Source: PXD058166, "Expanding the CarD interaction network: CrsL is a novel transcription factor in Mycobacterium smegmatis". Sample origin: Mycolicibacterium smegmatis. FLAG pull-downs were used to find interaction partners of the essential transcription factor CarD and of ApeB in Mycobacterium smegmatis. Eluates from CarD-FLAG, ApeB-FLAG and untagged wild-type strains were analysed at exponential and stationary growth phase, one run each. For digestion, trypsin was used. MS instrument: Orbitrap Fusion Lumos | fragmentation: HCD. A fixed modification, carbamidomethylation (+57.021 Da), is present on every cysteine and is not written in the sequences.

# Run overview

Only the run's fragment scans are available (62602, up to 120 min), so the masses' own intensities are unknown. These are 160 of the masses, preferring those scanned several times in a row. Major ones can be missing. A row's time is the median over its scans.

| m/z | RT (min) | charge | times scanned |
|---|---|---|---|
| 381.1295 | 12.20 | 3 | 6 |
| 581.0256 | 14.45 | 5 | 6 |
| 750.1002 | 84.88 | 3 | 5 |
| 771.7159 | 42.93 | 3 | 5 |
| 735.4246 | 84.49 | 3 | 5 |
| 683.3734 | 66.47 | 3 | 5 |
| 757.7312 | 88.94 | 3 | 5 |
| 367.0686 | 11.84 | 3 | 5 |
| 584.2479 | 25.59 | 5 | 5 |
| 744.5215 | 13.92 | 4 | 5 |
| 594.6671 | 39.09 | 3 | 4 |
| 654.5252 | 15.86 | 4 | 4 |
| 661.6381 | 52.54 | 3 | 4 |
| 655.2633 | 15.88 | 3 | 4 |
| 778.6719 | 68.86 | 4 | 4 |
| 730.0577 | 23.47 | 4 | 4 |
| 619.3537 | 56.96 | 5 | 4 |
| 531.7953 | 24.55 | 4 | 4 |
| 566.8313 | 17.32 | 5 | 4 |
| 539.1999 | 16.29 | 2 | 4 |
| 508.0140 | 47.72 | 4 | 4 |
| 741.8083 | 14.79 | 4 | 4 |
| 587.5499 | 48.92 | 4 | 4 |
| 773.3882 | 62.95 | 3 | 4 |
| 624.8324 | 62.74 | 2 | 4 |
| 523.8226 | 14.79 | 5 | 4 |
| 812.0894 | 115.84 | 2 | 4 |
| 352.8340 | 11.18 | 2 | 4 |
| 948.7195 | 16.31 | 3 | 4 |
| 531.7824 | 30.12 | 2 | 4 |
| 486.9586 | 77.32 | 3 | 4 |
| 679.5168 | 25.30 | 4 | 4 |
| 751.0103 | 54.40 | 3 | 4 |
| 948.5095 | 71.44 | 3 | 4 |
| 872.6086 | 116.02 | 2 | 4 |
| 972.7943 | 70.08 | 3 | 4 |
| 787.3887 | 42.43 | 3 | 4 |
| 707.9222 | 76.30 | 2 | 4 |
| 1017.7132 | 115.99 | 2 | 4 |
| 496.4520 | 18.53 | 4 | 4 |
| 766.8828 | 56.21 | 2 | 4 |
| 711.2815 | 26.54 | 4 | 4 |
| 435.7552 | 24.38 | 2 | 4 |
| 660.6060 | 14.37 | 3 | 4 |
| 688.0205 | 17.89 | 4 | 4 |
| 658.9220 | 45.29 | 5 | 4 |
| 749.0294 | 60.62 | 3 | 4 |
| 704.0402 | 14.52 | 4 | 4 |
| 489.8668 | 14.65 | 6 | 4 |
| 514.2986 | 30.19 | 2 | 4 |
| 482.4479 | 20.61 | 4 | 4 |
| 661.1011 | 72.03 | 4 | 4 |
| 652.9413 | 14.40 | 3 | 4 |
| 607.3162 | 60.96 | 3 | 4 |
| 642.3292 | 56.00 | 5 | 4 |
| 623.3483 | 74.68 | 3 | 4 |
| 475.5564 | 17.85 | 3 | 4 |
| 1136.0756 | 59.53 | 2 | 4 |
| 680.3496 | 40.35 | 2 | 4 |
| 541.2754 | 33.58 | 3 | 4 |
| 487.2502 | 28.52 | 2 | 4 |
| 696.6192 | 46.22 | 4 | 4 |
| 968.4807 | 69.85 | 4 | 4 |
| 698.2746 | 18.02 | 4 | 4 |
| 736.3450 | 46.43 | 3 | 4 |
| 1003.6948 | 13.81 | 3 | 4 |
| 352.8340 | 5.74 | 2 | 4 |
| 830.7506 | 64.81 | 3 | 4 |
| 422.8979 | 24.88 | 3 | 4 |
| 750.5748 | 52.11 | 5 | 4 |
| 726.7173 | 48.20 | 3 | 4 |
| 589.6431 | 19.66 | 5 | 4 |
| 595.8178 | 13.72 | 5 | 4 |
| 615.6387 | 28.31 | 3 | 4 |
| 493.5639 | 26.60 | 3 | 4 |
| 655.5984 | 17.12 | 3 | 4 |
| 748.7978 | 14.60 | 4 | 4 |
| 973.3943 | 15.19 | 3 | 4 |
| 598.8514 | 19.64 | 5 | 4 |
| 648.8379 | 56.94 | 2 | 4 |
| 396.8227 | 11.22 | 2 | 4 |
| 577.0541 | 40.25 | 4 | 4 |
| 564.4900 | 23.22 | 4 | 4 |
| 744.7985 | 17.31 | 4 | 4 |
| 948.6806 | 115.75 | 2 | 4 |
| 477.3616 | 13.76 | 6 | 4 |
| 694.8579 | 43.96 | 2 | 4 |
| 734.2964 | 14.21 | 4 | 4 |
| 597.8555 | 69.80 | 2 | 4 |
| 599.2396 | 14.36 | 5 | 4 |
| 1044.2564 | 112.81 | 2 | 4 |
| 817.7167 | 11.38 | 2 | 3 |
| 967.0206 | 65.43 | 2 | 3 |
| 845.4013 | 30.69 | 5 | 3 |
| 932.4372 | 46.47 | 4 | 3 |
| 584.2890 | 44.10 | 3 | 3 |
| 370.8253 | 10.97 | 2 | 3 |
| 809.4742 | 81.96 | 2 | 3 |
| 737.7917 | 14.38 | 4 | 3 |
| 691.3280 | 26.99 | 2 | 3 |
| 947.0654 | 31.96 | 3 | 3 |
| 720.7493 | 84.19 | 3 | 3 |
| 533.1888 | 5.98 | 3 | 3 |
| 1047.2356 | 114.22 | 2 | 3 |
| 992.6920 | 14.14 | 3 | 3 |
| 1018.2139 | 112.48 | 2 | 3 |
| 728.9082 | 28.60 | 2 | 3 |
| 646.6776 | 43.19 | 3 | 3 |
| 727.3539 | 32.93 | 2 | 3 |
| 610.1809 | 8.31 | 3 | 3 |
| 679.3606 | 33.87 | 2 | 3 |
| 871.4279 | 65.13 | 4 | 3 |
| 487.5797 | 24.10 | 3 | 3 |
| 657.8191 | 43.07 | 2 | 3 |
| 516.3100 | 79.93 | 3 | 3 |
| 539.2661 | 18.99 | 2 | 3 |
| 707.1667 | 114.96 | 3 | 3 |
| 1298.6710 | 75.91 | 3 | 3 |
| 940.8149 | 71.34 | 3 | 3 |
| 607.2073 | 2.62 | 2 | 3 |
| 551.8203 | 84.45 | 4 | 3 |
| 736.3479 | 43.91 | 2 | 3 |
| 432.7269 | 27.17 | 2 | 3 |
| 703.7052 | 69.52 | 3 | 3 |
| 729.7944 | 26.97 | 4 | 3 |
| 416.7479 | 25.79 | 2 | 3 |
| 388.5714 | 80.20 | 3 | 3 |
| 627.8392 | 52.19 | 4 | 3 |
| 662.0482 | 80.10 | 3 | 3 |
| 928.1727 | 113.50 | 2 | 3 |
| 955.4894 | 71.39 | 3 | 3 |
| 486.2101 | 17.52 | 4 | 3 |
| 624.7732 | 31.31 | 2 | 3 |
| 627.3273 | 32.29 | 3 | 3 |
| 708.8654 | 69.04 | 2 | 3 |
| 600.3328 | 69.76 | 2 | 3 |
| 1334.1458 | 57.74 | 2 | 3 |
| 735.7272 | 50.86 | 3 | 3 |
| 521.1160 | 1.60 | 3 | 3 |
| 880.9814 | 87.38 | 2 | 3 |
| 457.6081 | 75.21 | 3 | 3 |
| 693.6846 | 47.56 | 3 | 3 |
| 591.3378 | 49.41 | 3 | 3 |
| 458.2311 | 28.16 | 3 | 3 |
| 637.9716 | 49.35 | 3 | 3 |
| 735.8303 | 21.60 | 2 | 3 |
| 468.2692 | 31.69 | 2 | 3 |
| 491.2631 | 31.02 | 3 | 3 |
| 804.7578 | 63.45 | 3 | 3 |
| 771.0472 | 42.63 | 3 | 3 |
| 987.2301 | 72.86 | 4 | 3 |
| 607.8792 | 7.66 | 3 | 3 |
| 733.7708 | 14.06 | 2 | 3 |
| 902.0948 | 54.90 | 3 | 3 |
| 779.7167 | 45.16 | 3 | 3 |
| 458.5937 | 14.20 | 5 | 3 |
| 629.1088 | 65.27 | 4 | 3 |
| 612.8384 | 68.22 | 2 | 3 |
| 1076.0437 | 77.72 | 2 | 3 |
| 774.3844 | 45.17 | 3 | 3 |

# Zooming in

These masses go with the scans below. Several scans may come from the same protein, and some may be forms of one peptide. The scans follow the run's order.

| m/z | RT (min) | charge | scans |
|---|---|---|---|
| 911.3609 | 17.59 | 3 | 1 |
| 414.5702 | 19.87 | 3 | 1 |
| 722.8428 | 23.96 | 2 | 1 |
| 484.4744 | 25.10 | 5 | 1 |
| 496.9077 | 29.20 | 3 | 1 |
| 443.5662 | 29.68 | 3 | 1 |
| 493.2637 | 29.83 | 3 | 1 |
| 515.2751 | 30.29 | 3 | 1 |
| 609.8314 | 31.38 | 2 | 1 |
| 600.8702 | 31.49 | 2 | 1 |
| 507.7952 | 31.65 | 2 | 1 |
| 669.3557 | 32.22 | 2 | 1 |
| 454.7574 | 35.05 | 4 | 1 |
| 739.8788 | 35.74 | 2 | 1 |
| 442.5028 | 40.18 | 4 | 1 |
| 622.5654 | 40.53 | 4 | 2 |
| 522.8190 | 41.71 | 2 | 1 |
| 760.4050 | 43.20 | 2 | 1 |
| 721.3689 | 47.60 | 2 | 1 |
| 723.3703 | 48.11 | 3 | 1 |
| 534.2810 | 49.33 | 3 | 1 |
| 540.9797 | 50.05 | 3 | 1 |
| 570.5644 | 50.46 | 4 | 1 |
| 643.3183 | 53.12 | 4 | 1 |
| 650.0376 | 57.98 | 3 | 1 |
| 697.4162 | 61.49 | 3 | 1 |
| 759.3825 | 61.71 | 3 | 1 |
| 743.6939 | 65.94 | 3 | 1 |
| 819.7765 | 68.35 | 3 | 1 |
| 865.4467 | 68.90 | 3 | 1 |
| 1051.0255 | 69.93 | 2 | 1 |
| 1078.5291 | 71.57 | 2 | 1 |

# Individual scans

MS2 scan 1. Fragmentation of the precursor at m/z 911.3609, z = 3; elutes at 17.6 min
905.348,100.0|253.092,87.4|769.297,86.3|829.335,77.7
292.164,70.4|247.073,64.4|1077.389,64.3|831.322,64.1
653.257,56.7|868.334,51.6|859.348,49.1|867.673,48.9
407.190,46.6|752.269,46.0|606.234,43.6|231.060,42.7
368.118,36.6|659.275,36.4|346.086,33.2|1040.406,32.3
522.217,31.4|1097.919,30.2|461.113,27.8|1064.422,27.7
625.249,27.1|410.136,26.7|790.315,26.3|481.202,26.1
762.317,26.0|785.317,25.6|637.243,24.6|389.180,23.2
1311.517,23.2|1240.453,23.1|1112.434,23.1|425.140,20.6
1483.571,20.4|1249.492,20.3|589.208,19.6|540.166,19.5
Proposed sequence: unassigned

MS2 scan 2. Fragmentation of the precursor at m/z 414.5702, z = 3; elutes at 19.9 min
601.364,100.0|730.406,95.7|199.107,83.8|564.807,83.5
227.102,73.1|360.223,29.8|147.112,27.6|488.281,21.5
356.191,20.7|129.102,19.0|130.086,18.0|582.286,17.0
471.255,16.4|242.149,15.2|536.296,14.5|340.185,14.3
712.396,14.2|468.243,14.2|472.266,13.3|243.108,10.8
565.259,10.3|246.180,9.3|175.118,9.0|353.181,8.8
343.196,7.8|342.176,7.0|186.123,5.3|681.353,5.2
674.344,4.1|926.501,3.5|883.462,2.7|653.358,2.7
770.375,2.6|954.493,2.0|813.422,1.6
Proposed sequence: no peptide assigned

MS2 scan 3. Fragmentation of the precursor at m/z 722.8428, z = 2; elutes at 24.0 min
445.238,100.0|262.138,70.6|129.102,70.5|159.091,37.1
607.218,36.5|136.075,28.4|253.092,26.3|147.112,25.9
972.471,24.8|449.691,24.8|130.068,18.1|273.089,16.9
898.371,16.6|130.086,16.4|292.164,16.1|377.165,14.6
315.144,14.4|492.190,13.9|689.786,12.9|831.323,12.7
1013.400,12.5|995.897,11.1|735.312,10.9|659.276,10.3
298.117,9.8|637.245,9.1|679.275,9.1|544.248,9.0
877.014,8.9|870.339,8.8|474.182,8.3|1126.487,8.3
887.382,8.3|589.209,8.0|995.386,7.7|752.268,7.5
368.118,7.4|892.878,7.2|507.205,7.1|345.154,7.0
Proposed sequence: SAWQADNNIPNSK
ID confidence: 99%
From: Acyl-CoA dehydrogenase (fadE23, I7G5N6)
Annotated peaks: 129.102 -> y1-H2O | 130.086 -> y1-NH3 | 147.112 -> y1 | 159.091 -> Imm-W | 345.154 -> b3 | 445.238 -> y4 | 544.248 -> b5 | 659.276 -> b6 | 870.339 -> b8-NH3 | 972.471 -> y9

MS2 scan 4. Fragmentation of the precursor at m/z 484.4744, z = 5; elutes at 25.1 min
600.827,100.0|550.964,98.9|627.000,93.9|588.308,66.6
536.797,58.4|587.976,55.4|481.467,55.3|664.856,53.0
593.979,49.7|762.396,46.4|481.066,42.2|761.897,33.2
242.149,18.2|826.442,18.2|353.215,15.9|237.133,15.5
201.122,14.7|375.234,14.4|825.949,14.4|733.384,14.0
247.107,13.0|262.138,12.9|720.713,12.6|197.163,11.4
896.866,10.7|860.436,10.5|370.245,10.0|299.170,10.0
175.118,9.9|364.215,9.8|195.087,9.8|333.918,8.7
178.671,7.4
Proposed sequence: KLQAVVEKGHQGAAEMLRPISR
ID confidence: 99%
From: Acyl-CoA dehydrogenase (fadE23, I7G5N6)
Annotated peaks: 175.118 -> y1 | 195.087 -> GH internal | 201.122 -> IS internal | 242.149 -> LQ internal | 299.170 -> QAV internal | 353.215 -> b3-NH3 | 364.215 -> b10+++ | 370.245 -> b3 | 375.234 -> y3 | 481.066 -> prec-NH3^5 | 536.797 -> y9++ | 550.964 -> y15+++ | 593.979 -> y16+++ | 600.827 -> y11++ | 627.000 -> y17+++ | 664.856 -> y12++ | 733.384 -> y13++ | 761.897 -> y14++ | 762.396 -> y14++ isotope | 825.949 -> y15++

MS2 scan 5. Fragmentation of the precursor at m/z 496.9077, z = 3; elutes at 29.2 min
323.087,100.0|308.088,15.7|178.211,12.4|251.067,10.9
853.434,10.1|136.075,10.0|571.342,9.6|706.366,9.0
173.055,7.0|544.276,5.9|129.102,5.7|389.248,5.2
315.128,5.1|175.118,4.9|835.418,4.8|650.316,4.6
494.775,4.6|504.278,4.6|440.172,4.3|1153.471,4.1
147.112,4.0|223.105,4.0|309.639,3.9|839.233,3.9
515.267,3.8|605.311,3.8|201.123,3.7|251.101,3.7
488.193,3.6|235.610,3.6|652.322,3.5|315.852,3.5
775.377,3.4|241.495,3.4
Proposed sequence: DGQTPHFTTDLTR
ID confidence: 99%
From: Serine aminopeptidase S33 domain-containing protein (MSMEI_2550, I7FJU5)
Annotated peaks: 173.055 -> b2 | 175.118 -> y1 | 389.248 -> y3 | 504.278 -> y4 | 544.276 -> y9++ | 650.316 -> y11-NH3++ | 706.366 -> y6 | 835.418 -> y7-H2O | 853.434 -> y7

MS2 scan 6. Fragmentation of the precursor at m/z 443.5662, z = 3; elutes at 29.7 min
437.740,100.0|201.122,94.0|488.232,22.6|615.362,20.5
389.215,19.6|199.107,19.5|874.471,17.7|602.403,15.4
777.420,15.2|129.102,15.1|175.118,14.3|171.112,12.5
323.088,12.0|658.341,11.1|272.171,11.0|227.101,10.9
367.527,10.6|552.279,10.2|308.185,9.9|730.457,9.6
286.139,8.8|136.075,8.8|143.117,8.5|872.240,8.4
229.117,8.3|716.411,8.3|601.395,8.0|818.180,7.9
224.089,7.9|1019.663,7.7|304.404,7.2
Proposed sequence: DLPEPPKETFR
ID confidence: 90%
From: Iron-sulfur cluster binding protein (MSMEI_0578, I7G3K6)
Annotated peaks: 175.118 -> y1 | 199.107 -> PE-CO internal | 201.122 -> a2 | 227.101 -> PE internal | 229.117 -> b2 | 367.527 -> y9+++ | 389.215 -> b7++ | 437.740 -> y7++ | 552.279 -> y4 | 777.420 -> b7 | 874.471 -> y7

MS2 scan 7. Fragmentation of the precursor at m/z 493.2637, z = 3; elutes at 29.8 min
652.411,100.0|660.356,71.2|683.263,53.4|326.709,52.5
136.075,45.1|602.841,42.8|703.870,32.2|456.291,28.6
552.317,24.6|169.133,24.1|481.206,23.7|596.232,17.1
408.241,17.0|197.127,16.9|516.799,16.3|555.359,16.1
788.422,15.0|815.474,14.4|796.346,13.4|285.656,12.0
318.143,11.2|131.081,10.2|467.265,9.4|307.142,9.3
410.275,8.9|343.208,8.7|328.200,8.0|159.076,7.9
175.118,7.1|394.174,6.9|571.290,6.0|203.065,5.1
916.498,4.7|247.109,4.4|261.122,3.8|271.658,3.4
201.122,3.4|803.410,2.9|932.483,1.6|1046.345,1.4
Proposed sequence: ASDTAVIRFENVR
ID confidence: 99%
From: Acyl-CoA dehydrogenase (fadE23, I7G5N6)
Annotated peaks: 131.081 -> a2 | 159.076 -> b2 | 175.118 -> y1 | 467.265 -> y7++ | 516.799 -> y8++ | 552.317 -> y9++ | 602.841 -> y10++ | 660.356 -> y11++ | 703.870 -> y12++ | 803.410 -> y6-NH3 | 916.498 -> y7-NH3
Likely co-fragmented peptide: CLKAPILSDSSCK (3+), giving 307.142 -> y2 | 394.174 -> y3 | 481.206 -> y4 | 596.232 -> y5 | 683.263 -> y6 | 796.346 -> y7

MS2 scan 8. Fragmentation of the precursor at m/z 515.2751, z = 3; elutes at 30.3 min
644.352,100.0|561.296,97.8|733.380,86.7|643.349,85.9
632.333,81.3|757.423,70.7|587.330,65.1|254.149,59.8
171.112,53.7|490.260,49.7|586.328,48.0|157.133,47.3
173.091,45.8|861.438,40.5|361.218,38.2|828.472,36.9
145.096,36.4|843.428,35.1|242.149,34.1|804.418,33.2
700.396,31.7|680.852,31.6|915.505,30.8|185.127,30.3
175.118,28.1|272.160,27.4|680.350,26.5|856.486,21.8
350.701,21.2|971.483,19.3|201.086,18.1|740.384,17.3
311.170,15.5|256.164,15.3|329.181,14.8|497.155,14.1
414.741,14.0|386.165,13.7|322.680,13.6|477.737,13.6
Proposed sequence: VAALAEQGATAAESVR
ID confidence: 99%
From: 3-hydroxyisobutyrate dehydrogenase family protein (MSMEG_5884, A0R4M2)
Annotated peaks: 171.112 -> b2 | 175.118 -> y1 | 242.149 -> b3 | 256.164 -> AAL internal | 361.218 -> y3 | 386.165 -> AEQG internal | 490.260 -> y4 | 561.296 -> y5 | 632.333 -> y6 | 733.380 -> y7 | 740.384 -> b8 | 804.418 -> y8 | 843.428 -> y9-H2O | 861.438 -> y9 | 971.483 -> y10-H2O

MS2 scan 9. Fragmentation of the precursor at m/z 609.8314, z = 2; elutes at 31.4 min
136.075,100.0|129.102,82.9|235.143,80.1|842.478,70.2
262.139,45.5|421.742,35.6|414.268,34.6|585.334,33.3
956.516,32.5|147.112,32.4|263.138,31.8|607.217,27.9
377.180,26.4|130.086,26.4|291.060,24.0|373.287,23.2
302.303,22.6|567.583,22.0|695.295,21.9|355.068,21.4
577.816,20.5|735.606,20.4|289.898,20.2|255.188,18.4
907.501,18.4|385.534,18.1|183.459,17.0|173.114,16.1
Proposed sequence: YVNPVMTPVAK
ID confidence: 90%
From: Nitroreductase (MSMEI_3122, I7G8R6)
Annotated peaks: 129.102 -> y1-H2O | 130.086 -> y1-NH3 | 136.075 -> Imm-Y | 147.112 -> y1 | 235.143 -> a2 | 263.138 -> b2 | 377.180 -> b3 | 414.268 -> y4 | 421.742 -> y8++ | 842.478 -> y8 | 956.516 -> y9

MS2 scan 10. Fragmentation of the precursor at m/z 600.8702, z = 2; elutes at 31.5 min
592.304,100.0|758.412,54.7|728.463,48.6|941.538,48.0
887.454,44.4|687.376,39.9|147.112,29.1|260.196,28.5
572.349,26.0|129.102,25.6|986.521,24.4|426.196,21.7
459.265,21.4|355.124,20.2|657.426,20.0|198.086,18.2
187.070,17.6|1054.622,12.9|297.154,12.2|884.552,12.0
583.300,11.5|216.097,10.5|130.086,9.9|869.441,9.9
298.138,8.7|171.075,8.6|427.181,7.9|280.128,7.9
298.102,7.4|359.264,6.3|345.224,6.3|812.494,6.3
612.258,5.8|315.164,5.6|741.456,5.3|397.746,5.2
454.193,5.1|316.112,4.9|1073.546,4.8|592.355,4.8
Proposed sequence: RLLGLTSAELK
ID confidence: 90%
From: Acyl-CoA dehydrogenase (fadE23, I7G5N6)
Annotated peaks: 129.102 -> y1-H2O | 130.086 -> y1-NH3 | 147.112 -> y1 | 260.196 -> y2 | 397.746 -> b8-H2O++ | 592.355 -> prec-NH3++ | 741.456 -> b7 | 812.494 -> b8 | 941.538 -> b9 | 1054.622 -> b10
Likely co-fragmented peptide: EGEGVAAQVLVK (2+), giving 187.070 -> b2 | 316.112 -> b3 | 359.264 -> y3 | 657.426 -> y6 | 728.463 -> y7 | 884.552 -> y9

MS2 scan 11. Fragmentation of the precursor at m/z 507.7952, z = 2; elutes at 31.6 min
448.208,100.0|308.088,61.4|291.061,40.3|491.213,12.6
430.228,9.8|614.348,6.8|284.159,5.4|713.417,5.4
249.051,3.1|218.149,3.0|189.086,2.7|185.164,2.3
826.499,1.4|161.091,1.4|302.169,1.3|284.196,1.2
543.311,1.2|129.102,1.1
Proposed sequence: STIVAIPDAK
ID confidence: 90%
From: Serine aminopeptidase S33 domain-containing protein (MSMEI_2550, I7FJU5)
Annotated peaks: 129.102 -> y1-H2O | 161.091 -> a2 | 189.086 -> b2 | 218.149 -> y2 | 284.159 -> b3-H2O | 302.169 -> b3 | 430.228 -> y4 | 543.311 -> y5 | 614.348 -> y6 | 713.417 -> y7 | 826.499 -> y8

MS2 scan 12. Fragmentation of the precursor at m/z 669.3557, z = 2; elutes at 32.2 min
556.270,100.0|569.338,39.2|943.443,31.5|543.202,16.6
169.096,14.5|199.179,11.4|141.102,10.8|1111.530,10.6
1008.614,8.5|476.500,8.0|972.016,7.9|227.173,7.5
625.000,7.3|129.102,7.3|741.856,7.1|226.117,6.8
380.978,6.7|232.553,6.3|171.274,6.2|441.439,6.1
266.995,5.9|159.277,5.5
Proposed sequence: ILPAGSDDPSLPR
ID confidence: 90%
From: Nitroreductase (MSMEI_3122, I7G8R6)
Annotated peaks: 141.102 -> PA-CO internal | 169.096 -> PA internal | 199.179 -> a2 | 226.117 -> PAG internal | 227.173 -> b2 | 543.202 -> PAGSDD internal | 556.270 -> y11++ | 569.338 -> y5 | 943.443 -> y9 | 1111.530 -> y11

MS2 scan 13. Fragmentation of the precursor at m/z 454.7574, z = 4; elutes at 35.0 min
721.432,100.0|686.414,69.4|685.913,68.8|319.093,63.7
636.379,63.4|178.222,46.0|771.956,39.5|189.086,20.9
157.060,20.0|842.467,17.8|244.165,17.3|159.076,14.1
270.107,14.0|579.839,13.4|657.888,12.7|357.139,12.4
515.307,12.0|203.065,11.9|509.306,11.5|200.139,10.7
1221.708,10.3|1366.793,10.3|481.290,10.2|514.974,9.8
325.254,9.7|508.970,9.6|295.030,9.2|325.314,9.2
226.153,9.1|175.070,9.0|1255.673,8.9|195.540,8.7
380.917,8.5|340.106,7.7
Against scan 7, this peptide measures about 338.23 Da heavier. Recurring here: scan 7's b2. Moved by the same mass, divided by the ion's charge: scan 7's y7++ to 636.379 (y10++ here), y8++ to 685.913 (y11++ here), y9++ to 721.432 (y12++ here), y10++ to 771.956 (y13++ here).
Proposed sequence: ASDTAVIRFENVRIPK
ID confidence: 90%
From: Acyl-CoA dehydrogenase (fadE23, I7G5N6)
Annotated peaks: 159.076 -> b2 | 175.070 -> SD-CO internal | 203.065 -> SD internal | 226.153 -> y2-H2O | 244.165 -> y2 | 357.139 -> b4-H2O | 481.290 -> y12+++ | 514.974 -> y13+++ | 515.307 -> y13+++ isotope | 579.839 -> y9++ | 636.379 -> y10++ | 685.913 -> y11++ | 686.414 -> y11++ isotope | 721.432 -> y12++ | 771.956 -> y13++

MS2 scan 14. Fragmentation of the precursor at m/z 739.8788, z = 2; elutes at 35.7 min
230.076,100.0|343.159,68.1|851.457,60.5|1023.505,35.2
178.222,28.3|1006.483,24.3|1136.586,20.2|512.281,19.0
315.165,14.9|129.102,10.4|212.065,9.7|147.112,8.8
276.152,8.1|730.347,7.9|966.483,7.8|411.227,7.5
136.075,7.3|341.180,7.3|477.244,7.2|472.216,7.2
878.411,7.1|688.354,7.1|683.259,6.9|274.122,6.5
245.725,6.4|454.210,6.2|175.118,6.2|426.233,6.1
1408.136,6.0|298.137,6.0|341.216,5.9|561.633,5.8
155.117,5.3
Proposed sequence: DNLLGDPEIHVEK
ID confidence: 99%
From: Acyl-CoA dehydrogenase (fadE23, I7G5N6)
Annotated peaks: 129.102 -> y1-H2O | 147.112 -> y1 | 212.065 -> b2-H2O | 230.076 -> b2 | 276.152 -> y2 | 315.165 -> a3 | 341.216 -> NLL internal | 343.159 -> b3 | 426.233 -> y7++ | 477.244 -> PEIH internal | 512.281 -> y4 | 851.457 -> y7 | 966.483 -> y8 | 1006.483 -> y9-NH3 | 1023.505 -> y9 | 1136.586 -> y10

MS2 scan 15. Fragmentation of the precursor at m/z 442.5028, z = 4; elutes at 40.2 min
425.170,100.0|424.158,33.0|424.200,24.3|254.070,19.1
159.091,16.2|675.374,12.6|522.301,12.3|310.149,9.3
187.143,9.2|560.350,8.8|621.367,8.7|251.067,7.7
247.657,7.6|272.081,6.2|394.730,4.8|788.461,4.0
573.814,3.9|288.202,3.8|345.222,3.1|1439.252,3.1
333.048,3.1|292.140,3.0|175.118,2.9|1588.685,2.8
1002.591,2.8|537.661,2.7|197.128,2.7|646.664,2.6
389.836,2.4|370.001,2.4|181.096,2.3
Proposed sequence: ATHIVVWATLDKSLGR
ID confidence: 99%
From: Acyl-CoA dehydrogenase (fadE23, I7G5N6)
Annotated peaks: 159.091 -> Imm-W | 175.118 -> y1 | 292.140 -> b3-H2O | 310.149 -> b3 | 345.222 -> y3 | 394.730 -> y7++ | 522.301 -> b5 | 560.350 -> y5 | 573.814 -> y10++ | 621.367 -> b6 | 675.374 -> y6 | 788.461 -> y7

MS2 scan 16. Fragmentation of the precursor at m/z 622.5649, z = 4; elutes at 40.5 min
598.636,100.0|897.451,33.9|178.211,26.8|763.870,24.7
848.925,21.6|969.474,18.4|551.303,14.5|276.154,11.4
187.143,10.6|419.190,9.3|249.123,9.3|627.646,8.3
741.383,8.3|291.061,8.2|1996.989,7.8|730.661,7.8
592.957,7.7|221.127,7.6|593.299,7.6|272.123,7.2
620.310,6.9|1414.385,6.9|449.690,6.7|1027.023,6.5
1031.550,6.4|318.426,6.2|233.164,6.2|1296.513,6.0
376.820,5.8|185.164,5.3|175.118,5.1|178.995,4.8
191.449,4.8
Proposed sequence: STTFLGSPGLGNLRGDESFPHAAR
ID confidence: 90%
From: Iron-sulfur cluster binding protein (MSMEI_0578, I7G3K6)
Annotated peaks: 175.118 -> y1 | 221.127 -> TF-CO internal | 249.123 -> TF internal | 272.123 -> b3-H2O | 276.154 -> y5++ | 419.190 -> b4-H2O | 551.303 -> y5 | 598.636 -> y17+++ | 627.646 -> y18+++ | 763.870 -> y14++ | 848.925 -> y16++ | 897.451 -> y17++ | 969.474 -> y19++

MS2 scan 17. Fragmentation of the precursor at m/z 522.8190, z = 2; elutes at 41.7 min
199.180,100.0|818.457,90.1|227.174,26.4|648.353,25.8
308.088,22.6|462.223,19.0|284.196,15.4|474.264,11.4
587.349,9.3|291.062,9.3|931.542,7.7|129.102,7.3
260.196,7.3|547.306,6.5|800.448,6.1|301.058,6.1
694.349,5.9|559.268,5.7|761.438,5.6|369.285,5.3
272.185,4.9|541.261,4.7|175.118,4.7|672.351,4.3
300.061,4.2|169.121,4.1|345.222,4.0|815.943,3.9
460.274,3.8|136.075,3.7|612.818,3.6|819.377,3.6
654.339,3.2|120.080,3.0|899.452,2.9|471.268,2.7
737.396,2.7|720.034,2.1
Proposed sequence: LLGLTSAELK
ID confidence: 99%
From: Acyl-CoA dehydrogenase (fadE23, I7G5N6)
Annotated peaks: 129.102 -> y1-H2O | 199.180 -> a2 | 227.174 -> b2 | 260.196 -> y2 | 284.196 -> b3 | 460.274 -> y4 | 547.306 -> y5 | 648.353 -> y6 | 761.438 -> y7 | 800.448 -> y8-H2O | 818.457 -> y8 | 931.542 -> y9

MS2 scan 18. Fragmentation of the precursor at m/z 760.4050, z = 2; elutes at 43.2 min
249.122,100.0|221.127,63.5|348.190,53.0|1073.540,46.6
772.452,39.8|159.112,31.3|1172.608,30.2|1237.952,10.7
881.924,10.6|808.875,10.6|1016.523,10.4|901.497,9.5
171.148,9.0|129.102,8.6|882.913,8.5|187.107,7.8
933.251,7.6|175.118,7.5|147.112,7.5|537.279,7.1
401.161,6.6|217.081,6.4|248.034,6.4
Proposed sequence: TFVVGDEPSAASLVK
ID confidence: 99%
From: 3-hydroxyisobutyrate dehydrogenase family protein (MSMEG_5884, A0R4M2)
Annotated peaks: 129.102 -> y1-H2O | 147.112 -> y1 | 221.127 -> a2 | 249.122 -> b2 | 348.190 -> b3 | 537.279 -> y11++ | 772.452 -> y8 | 901.497 -> y9 | 1016.523 -> y10 | 1073.540 -> y11 | 1172.608 -> y12

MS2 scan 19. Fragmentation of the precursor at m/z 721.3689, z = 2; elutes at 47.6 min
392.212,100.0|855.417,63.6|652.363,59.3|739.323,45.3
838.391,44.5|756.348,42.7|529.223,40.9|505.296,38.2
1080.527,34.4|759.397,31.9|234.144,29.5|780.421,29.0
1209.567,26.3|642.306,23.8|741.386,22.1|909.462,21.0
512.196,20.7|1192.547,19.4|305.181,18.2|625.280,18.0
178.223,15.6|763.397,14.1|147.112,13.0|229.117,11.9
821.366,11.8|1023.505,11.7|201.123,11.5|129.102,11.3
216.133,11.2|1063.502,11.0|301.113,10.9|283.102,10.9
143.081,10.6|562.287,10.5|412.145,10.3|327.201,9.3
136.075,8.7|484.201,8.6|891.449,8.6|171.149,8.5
Proposed sequence: none found
Seems to contain ions of: LGEDNINVVEGNEQFISASK (3+), giving 147.112 -> y1 | 234.144 -> y2 | 305.181 -> y3 | 392.212 -> y4 | 505.296 -> y5 | 529.223 -> b5 | 642.306 -> b6 | 652.363 -> y6 | 756.348 -> b7 | 780.421 -> y7 | 855.417 -> b8 | 909.462 -> y8 | 1023.505 -> y9 | 1080.527 -> y10 | 1209.567 -> y11

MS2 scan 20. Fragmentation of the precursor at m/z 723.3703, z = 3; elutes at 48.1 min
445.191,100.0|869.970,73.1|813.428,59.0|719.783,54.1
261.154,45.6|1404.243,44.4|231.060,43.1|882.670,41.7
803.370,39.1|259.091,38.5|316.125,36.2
Proposed sequence: NLSDLDVEWSVIGHLQTNK
ID confidence: 55%
From: Pyridoxal phosphate homeostasis protein (MSMEI_1986, I7FZA1), if the peptide is right
Annotated peaks: 261.154 -> y2 | 813.428 -> y14++ | 869.970 -> y15++

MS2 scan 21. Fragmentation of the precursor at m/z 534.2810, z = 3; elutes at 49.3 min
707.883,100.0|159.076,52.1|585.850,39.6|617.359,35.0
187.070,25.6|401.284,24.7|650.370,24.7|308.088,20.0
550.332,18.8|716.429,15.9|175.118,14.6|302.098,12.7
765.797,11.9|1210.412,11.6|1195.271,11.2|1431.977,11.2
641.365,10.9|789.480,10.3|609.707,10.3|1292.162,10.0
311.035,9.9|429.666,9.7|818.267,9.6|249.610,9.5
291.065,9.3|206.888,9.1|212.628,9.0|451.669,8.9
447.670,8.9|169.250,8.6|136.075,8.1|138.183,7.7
Proposed sequence: DADEANRIVTDLIR
ID confidence: 99%
From: Iron-sulfur cluster binding protein (MSMEI_0578, I7G3K6)
Annotated peaks: 159.076 -> a2 | 175.118 -> y1 | 187.070 -> b2 | 302.098 -> b3 | 401.284 -> y3 | 550.332 -> y9++ | 585.850 -> y10++ | 617.359 -> y5 | 641.365 -> y11-H2O++ | 650.370 -> y11++ | 707.883 -> y12++ | 716.429 -> y6

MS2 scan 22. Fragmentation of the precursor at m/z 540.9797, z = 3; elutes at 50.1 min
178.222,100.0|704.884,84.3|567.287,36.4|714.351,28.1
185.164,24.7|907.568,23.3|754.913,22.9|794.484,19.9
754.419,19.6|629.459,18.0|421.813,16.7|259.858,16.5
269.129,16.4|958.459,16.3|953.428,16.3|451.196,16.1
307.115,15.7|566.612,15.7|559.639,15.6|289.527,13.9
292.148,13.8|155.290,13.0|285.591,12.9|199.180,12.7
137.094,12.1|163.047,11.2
Proposed sequence: IVTRPLGGLFSFGTR
ID confidence: 90%
From: ER-bound oxygenase mpaB/mpaB'/Rubber oxygenase catalytic domain-containing protein (MSMEI_6539, I7FNW0)
Annotated peaks: 185.164 -> a2 | 567.287 -> y5 | 704.884 -> y13++ | 714.351 -> y6 | 754.419 -> y14++ | 794.484 -> b8 | 907.568 -> b9

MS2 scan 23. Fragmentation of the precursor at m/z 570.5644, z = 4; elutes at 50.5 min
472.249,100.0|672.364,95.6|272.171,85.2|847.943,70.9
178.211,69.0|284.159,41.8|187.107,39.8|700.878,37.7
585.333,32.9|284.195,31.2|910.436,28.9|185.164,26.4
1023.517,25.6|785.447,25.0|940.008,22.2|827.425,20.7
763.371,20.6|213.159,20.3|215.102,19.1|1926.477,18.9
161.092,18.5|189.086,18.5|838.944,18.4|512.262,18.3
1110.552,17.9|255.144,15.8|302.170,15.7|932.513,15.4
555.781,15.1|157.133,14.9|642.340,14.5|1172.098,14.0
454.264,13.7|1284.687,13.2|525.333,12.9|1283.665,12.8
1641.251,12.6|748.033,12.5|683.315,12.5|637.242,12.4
Proposed sequence: STIVAIPDAKHDVFLSLAEPR
ID confidence: 99%
From: Serine aminopeptidase S33 domain-containing protein (MSMEI_2550, I7FJU5)
Annotated peaks: 161.092 -> a2 | 185.164 -> IV-CO internal | 187.107 -> DV-CO internal | 189.086 -> b2 | 213.159 -> IV internal | 215.102 -> DV internal | 255.144 -> y2-NH3 | 272.171 -> y2 | 284.159 -> b3-H2O | 284.195 -> IVA internal | 302.170 -> b3 | 454.264 -> b5-H2O | 472.249 -> y4 | 585.333 -> y5 | 642.340 -> y11++ | 672.364 -> y6 | 785.447 -> y7 | 838.944 -> b16-H2O++ | 932.513 -> y8 | 940.008 -> b18++ | 1283.665 -> y11

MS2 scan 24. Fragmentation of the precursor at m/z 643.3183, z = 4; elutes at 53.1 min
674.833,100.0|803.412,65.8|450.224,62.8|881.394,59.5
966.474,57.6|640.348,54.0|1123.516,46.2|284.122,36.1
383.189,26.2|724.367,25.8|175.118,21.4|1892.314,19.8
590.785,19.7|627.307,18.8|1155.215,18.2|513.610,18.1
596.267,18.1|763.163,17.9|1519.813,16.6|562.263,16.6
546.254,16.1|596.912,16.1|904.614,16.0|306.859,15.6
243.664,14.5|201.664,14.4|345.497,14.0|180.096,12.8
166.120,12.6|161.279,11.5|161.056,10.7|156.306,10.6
Proposed sequence: TEHDLLGDLEVPADVYYGVHTAR
ID confidence: 90%
From: Aspartate ammonia-lyase (aspA, A0QT16)
Annotated peaks: 175.118 -> y1 | 284.122 -> PAD internal | 383.189 -> VPAD internal | 450.224 -> y12+++ | 546.254 -> PADVY internal | 562.263 -> b10++ | 590.785 -> y10++ | 596.267 -> b5 | 640.348 -> y6 | 674.833 -> y12++ | 724.367 -> y13++ | 803.412 -> y7 | 881.394 -> b8 | 966.474 -> y8 | 1123.516 -> b10

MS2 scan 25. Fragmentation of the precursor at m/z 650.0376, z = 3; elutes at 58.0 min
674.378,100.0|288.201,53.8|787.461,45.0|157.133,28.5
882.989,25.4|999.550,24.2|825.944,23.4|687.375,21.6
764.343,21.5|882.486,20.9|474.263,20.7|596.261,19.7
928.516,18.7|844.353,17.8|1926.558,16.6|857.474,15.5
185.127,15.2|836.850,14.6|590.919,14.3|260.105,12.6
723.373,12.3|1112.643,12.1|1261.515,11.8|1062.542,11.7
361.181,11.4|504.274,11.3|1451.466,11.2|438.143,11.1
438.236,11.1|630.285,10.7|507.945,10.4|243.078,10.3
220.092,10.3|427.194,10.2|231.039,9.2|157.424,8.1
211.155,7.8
Proposed sequence: ALLSSINHLAAAVNVLGER
ID confidence: 99%
From: Aspartate ammonia-lyase (aspA, A0QT16)
Annotated peaks: 157.133 -> a2 | 185.127 -> b2 | 361.181 -> y3 | 474.263 -> y4 | 687.375 -> y6 | 825.944 -> y16++ | 857.474 -> y8 | 882.486 -> y17++ | 882.989 -> y17++ isotope | 928.516 -> y9 | 999.550 -> y10 | 1112.643 -> y11

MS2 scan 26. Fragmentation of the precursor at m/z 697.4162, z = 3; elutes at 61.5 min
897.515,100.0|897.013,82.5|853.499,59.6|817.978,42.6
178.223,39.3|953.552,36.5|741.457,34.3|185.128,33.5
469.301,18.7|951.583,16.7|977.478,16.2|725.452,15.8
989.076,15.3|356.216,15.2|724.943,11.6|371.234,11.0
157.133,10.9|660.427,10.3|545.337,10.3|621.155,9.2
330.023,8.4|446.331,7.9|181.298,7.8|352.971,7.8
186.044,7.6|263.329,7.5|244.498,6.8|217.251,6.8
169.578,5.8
Proposed sequence: LALSAGEELRVPLPVGSLLR
ID confidence: 99%
From: 3-hydroxyisobutyrate dehydrogenase family protein (MSMEG_5884, A0R4M2)
Annotated peaks: 157.133 -> a2 | 185.128 -> b2 | 371.234 -> y7++ | 545.337 -> y5 | 660.427 -> y12++ | 724.943 -> y13++ | 741.457 -> y7 | 817.978 -> y15++ | 853.499 -> y16++ | 897.013 -> y17++ | 897.515 -> y17++ isotope | 951.583 -> y9 | 953.552 -> y18++ | 989.076 -> y19++

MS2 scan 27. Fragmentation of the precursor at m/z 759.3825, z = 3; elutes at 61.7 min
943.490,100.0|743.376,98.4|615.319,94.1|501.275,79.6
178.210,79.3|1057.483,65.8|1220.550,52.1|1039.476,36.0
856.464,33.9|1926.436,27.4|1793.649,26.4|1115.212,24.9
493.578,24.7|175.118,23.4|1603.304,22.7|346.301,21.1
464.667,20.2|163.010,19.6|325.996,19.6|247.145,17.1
Proposed sequence: ELDRWLDEYLSLQNPTQR
ID confidence: 90%
From: Serine aminopeptidase S33 domain-containing protein (MSMEI_2550, I7FJU5)
Annotated peaks: 175.118 -> y1 | 501.275 -> y4 | 615.319 -> y5 | 743.376 -> y6 | 856.464 -> y7 | 943.490 -> y8 | 1039.476 -> b8-H2O | 1057.483 -> b8 | 1220.550 -> b9

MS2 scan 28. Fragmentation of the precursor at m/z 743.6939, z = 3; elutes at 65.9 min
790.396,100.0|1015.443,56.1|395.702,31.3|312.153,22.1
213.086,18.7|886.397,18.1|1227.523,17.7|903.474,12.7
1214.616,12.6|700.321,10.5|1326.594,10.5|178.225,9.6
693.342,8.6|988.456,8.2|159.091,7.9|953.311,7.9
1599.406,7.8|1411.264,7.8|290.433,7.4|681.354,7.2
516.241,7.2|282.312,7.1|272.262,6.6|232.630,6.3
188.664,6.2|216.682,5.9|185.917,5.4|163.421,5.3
Proposed sequence: (+42.01)-TSREPSWEPDVLPGFWQR
ID confidence: 90%
From: Serine aminopeptidase S33 domain-containing protein (MSMEI_2550, I7FJU5)
Annotated peaks: 159.091 -> Imm-W | 213.086 -> b2-H2O | 312.153 -> PDV internal | 395.702 -> y6++ | 516.241 -> b4 | 693.342 -> y5 | 700.321 -> b6 | 790.396 -> y6 | 886.397 -> b7 | 903.474 -> y7 | 1015.443 -> b8 | 1214.616 -> y10 | 1227.523 -> b10 | 1326.594 -> b11

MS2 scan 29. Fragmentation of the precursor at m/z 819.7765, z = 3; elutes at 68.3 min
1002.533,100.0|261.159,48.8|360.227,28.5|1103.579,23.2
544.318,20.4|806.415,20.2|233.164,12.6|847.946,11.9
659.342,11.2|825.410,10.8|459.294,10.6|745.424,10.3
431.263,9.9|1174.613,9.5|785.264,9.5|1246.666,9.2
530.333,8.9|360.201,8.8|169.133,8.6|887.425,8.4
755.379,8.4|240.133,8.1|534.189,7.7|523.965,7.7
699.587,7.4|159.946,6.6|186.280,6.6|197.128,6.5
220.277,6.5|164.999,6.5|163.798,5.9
Proposed sequence: LFVVASGAPAAVEAATPVFDAIGQR
ID confidence: 99%
From: 3-hydroxyisobutyrate dehydrogenase family protein (MSMEG_5884, A0R4M2)
Annotated peaks: 169.133 -> PV-CO internal | 197.128 -> PV internal | 233.164 -> a2 | 240.133 -> APA internal | 261.159 -> b2 | 360.201 -> y3 | 360.227 -> b3 | 459.294 -> b4 | 530.333 -> b5 | 544.318 -> y5 | 659.342 -> y6 | 745.424 -> b8 | 806.415 -> y7 | 847.946 -> y17-H2O++ | 1002.533 -> y9 | 1103.579 -> y10 | 1174.613 -> y11

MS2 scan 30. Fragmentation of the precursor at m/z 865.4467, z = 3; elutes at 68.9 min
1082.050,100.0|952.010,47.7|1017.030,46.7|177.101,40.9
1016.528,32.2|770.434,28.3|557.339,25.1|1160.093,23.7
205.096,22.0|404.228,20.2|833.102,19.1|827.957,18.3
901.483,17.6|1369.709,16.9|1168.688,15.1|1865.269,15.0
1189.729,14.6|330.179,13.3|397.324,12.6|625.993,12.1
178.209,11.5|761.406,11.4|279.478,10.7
Proposed sequence: GFAGVMETFDNTRPIVAAMAVGIAR
ID confidence: 90%
From: Acyl-CoA dehydrogenase (fadE23, I7G5N6)
Annotated peaks: 177.101 -> a2 | 205.096 -> b2 | 770.434 -> y15++ | 827.957 -> y16++ | 901.483 -> y17++ | 952.010 -> y18++ | 1016.528 -> y19++ | 1017.030 -> y19++ isotope | 1082.050 -> y20++ | 1160.093 -> y22++ | 1168.688 -> y12

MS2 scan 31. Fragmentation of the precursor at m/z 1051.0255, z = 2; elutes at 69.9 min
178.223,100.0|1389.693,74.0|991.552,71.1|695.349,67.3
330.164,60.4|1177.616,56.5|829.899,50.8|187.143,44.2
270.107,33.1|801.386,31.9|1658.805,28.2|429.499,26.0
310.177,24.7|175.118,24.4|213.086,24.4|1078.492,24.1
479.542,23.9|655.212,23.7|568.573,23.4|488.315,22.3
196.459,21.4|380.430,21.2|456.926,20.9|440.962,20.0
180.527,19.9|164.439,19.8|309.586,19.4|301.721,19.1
Proposed sequence: TIDLGPDPDGEGDLFATLVR
ID confidence: 90%
From: Serine aminopeptidase S33 domain-containing protein (MSMEI_2550, I7FJU5)
Annotated peaks: 175.118 -> y1 | 187.143 -> a2 | 213.086 -> PD internal | 270.107 -> GPD internal | 330.164 -> b3 | 488.315 -> y4 | 695.349 -> y13++ | 801.386 -> y15++ | 829.899 -> y16++ | 991.552 -> y9 | 1177.616 -> y11 | 1389.693 -> y13 | 1658.805 -> y16

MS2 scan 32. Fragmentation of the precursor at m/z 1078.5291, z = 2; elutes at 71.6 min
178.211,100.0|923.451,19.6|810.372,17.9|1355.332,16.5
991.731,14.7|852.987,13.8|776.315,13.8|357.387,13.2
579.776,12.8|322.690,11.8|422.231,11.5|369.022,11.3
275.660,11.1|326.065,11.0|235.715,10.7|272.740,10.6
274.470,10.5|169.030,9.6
Proposed sequence: YDAELEQALSIIGYDTAGAR
ID confidence: 60%
From: Serine aminopeptidase S33 domain-containing protein (MSMEI_2550, I7FJU5), if the peptide is right
Annotated peaks: 810.372 -> y8 | 923.451 -> y9

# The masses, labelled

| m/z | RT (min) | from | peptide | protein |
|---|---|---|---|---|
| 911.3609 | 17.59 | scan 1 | unknown | - |
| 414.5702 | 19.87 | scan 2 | unknown | - |
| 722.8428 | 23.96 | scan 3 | SAWQADNNIPNSK | fadE23 |
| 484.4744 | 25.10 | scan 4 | KLQAVVEKGHQGAAEMLRPISR | fadE23 |
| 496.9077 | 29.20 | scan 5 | DGQTPHFTTDLTR | Serine aminopeptidase S33 domain-containing protein (I7FJU5) |
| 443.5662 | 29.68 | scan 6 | DLPEPPKETFR | Iron-sulfur cluster binding protein (I7G3K6) |
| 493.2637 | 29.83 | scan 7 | ASDTAVIRFENVR | fadE23 |
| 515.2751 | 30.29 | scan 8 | VAALAEQGATAAESVR | 3-hydroxyisobutyrate dehydrogenase family protein (A0R4M2) |
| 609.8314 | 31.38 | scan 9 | YVNPVMTPVAK | Nitroreductase (I7G8R6) |
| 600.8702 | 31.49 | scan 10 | RLLGLTSAELK | fadE23 |
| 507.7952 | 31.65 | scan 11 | STIVAIPDAK | Serine aminopeptidase S33 domain-containing protein (I7FJU5) |
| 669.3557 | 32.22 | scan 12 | ILPAGSDDPSLPR | Nitroreductase (I7G8R6) |
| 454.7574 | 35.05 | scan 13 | ASDTAVIRFENVRIPK | fadE23 |
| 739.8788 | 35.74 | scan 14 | DNLLGDPEIHVEK | fadE23 |
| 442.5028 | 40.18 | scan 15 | ATHIVVWATLDKSLGR | fadE23 |
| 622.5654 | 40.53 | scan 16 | STTFLGSPGLGNLRGDESFPHAAR | Iron-sulfur cluster binding protein (I7G3K6) |
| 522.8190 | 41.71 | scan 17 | LLGLTSAELK | fadE23 |
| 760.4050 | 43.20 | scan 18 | TFVVGDEPSAASLVK | 3-hydroxyisobutyrate dehydrogenase family protein (A0R4M2) |
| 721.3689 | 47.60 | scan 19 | unknown | - |
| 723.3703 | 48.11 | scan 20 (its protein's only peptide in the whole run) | NLSDLDVEWSVIGHLQTNK (uncertain) | Pyridoxal phosphate homeostasis protein (I7FZA1), if the peptide is right (rests on one peptide) |
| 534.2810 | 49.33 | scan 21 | DADEANRIVTDLIR | Iron-sulfur cluster binding protein (I7G3K6) |
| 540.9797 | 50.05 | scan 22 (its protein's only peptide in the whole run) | IVTRPLGGLFSFGTR | ER-bound oxygenase mpaB/mpaB'/Rubber oxygenase catalytic domain-containing protein (I7FNW0) (rests on one peptide) |
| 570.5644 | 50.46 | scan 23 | STIVAIPDAKHDVFLSLAEPR | Serine aminopeptidase S33 domain-containing protein (I7FJU5) |
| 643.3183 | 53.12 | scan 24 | TEHDLLGDLEVPADVYYGVHTAR | aspA |
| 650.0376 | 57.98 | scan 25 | ALLSSINHLAAAVNVLGER | aspA |
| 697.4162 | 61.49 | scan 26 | LALSAGEELRVPLPVGSLLR | 3-hydroxyisobutyrate dehydrogenase family protein (A0R4M2) |
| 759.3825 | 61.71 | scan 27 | ELDRWLDEYLSLQNPTQR | Serine aminopeptidase S33 domain-containing protein (I7FJU5) |
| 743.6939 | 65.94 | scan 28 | (+42.01)-TSREPSWEPDVLPGFWQR | Serine aminopeptidase S33 domain-containing protein (I7FJU5) |
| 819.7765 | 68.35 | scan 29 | LFVVASGAPAAVEAATPVFDAIGQR | 3-hydroxyisobutyrate dehydrogenase family protein (A0R4M2) |
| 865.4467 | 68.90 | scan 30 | GFAGVMETFDNTRPIVAAMAVGIAR | fadE23 |
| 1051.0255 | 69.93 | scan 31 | TIDLGPDPDGEGDLFATLVR | Serine aminopeptidase S33 domain-containing protein (I7FJU5) |
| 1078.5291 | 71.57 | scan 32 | YDAELEQALSIIGYDTAGAR (uncertain) | Serine aminopeptidase S33 domain-containing protein (I7FJU5), if the peptide is right |

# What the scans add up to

- Scans 3, 4, 7, 10, 13, 14, 15, 17 and 30: 9 peptides of Acyl-CoA dehydrogenase (fadE23, I7G5N6). These scans cover residues 10-31, 176-191, 219-272, 322-334 and 396-406 of its 406 residues.
- Scans 5, 11, 23, 27, 28 and 31: 6 peptides of Serine aminopeptidase S33 domain-containing protein (MSMEI_2550, I7FJU5). These scans cover residues 43-80, 134-146, 336-356 and 362-379 of its 384 residues. Scan 32 may belong here too.
- Scans 6, 16 and 21: 3 peptides of Iron-sulfur cluster binding protein (MSMEI_0578, I7G3K6). These scans cover residues 2-25, 99-112 and 467-477 of its 489 residues.
- Scans 8, 18, 26 and 29: 4 peptides of 3-hydroxyisobutyrate dehydrogenase family protein (MSMEG_5884, A0R4M2). These scans cover residues 36-51, 135-174 and 247-266 of its 299 residues.
- Scans 9 and 12: 2 peptides of Nitroreductase (MSMEI_3122, I7G8R6). These scans cover residues 28-38 and 107-119 of its 136 residues.
- Scans 24 and 25: 2 peptides of Aspartate ammonia-lyase (aspA, A0QT16). These scans cover residues 9-31 and 372-390 of its 473 residues.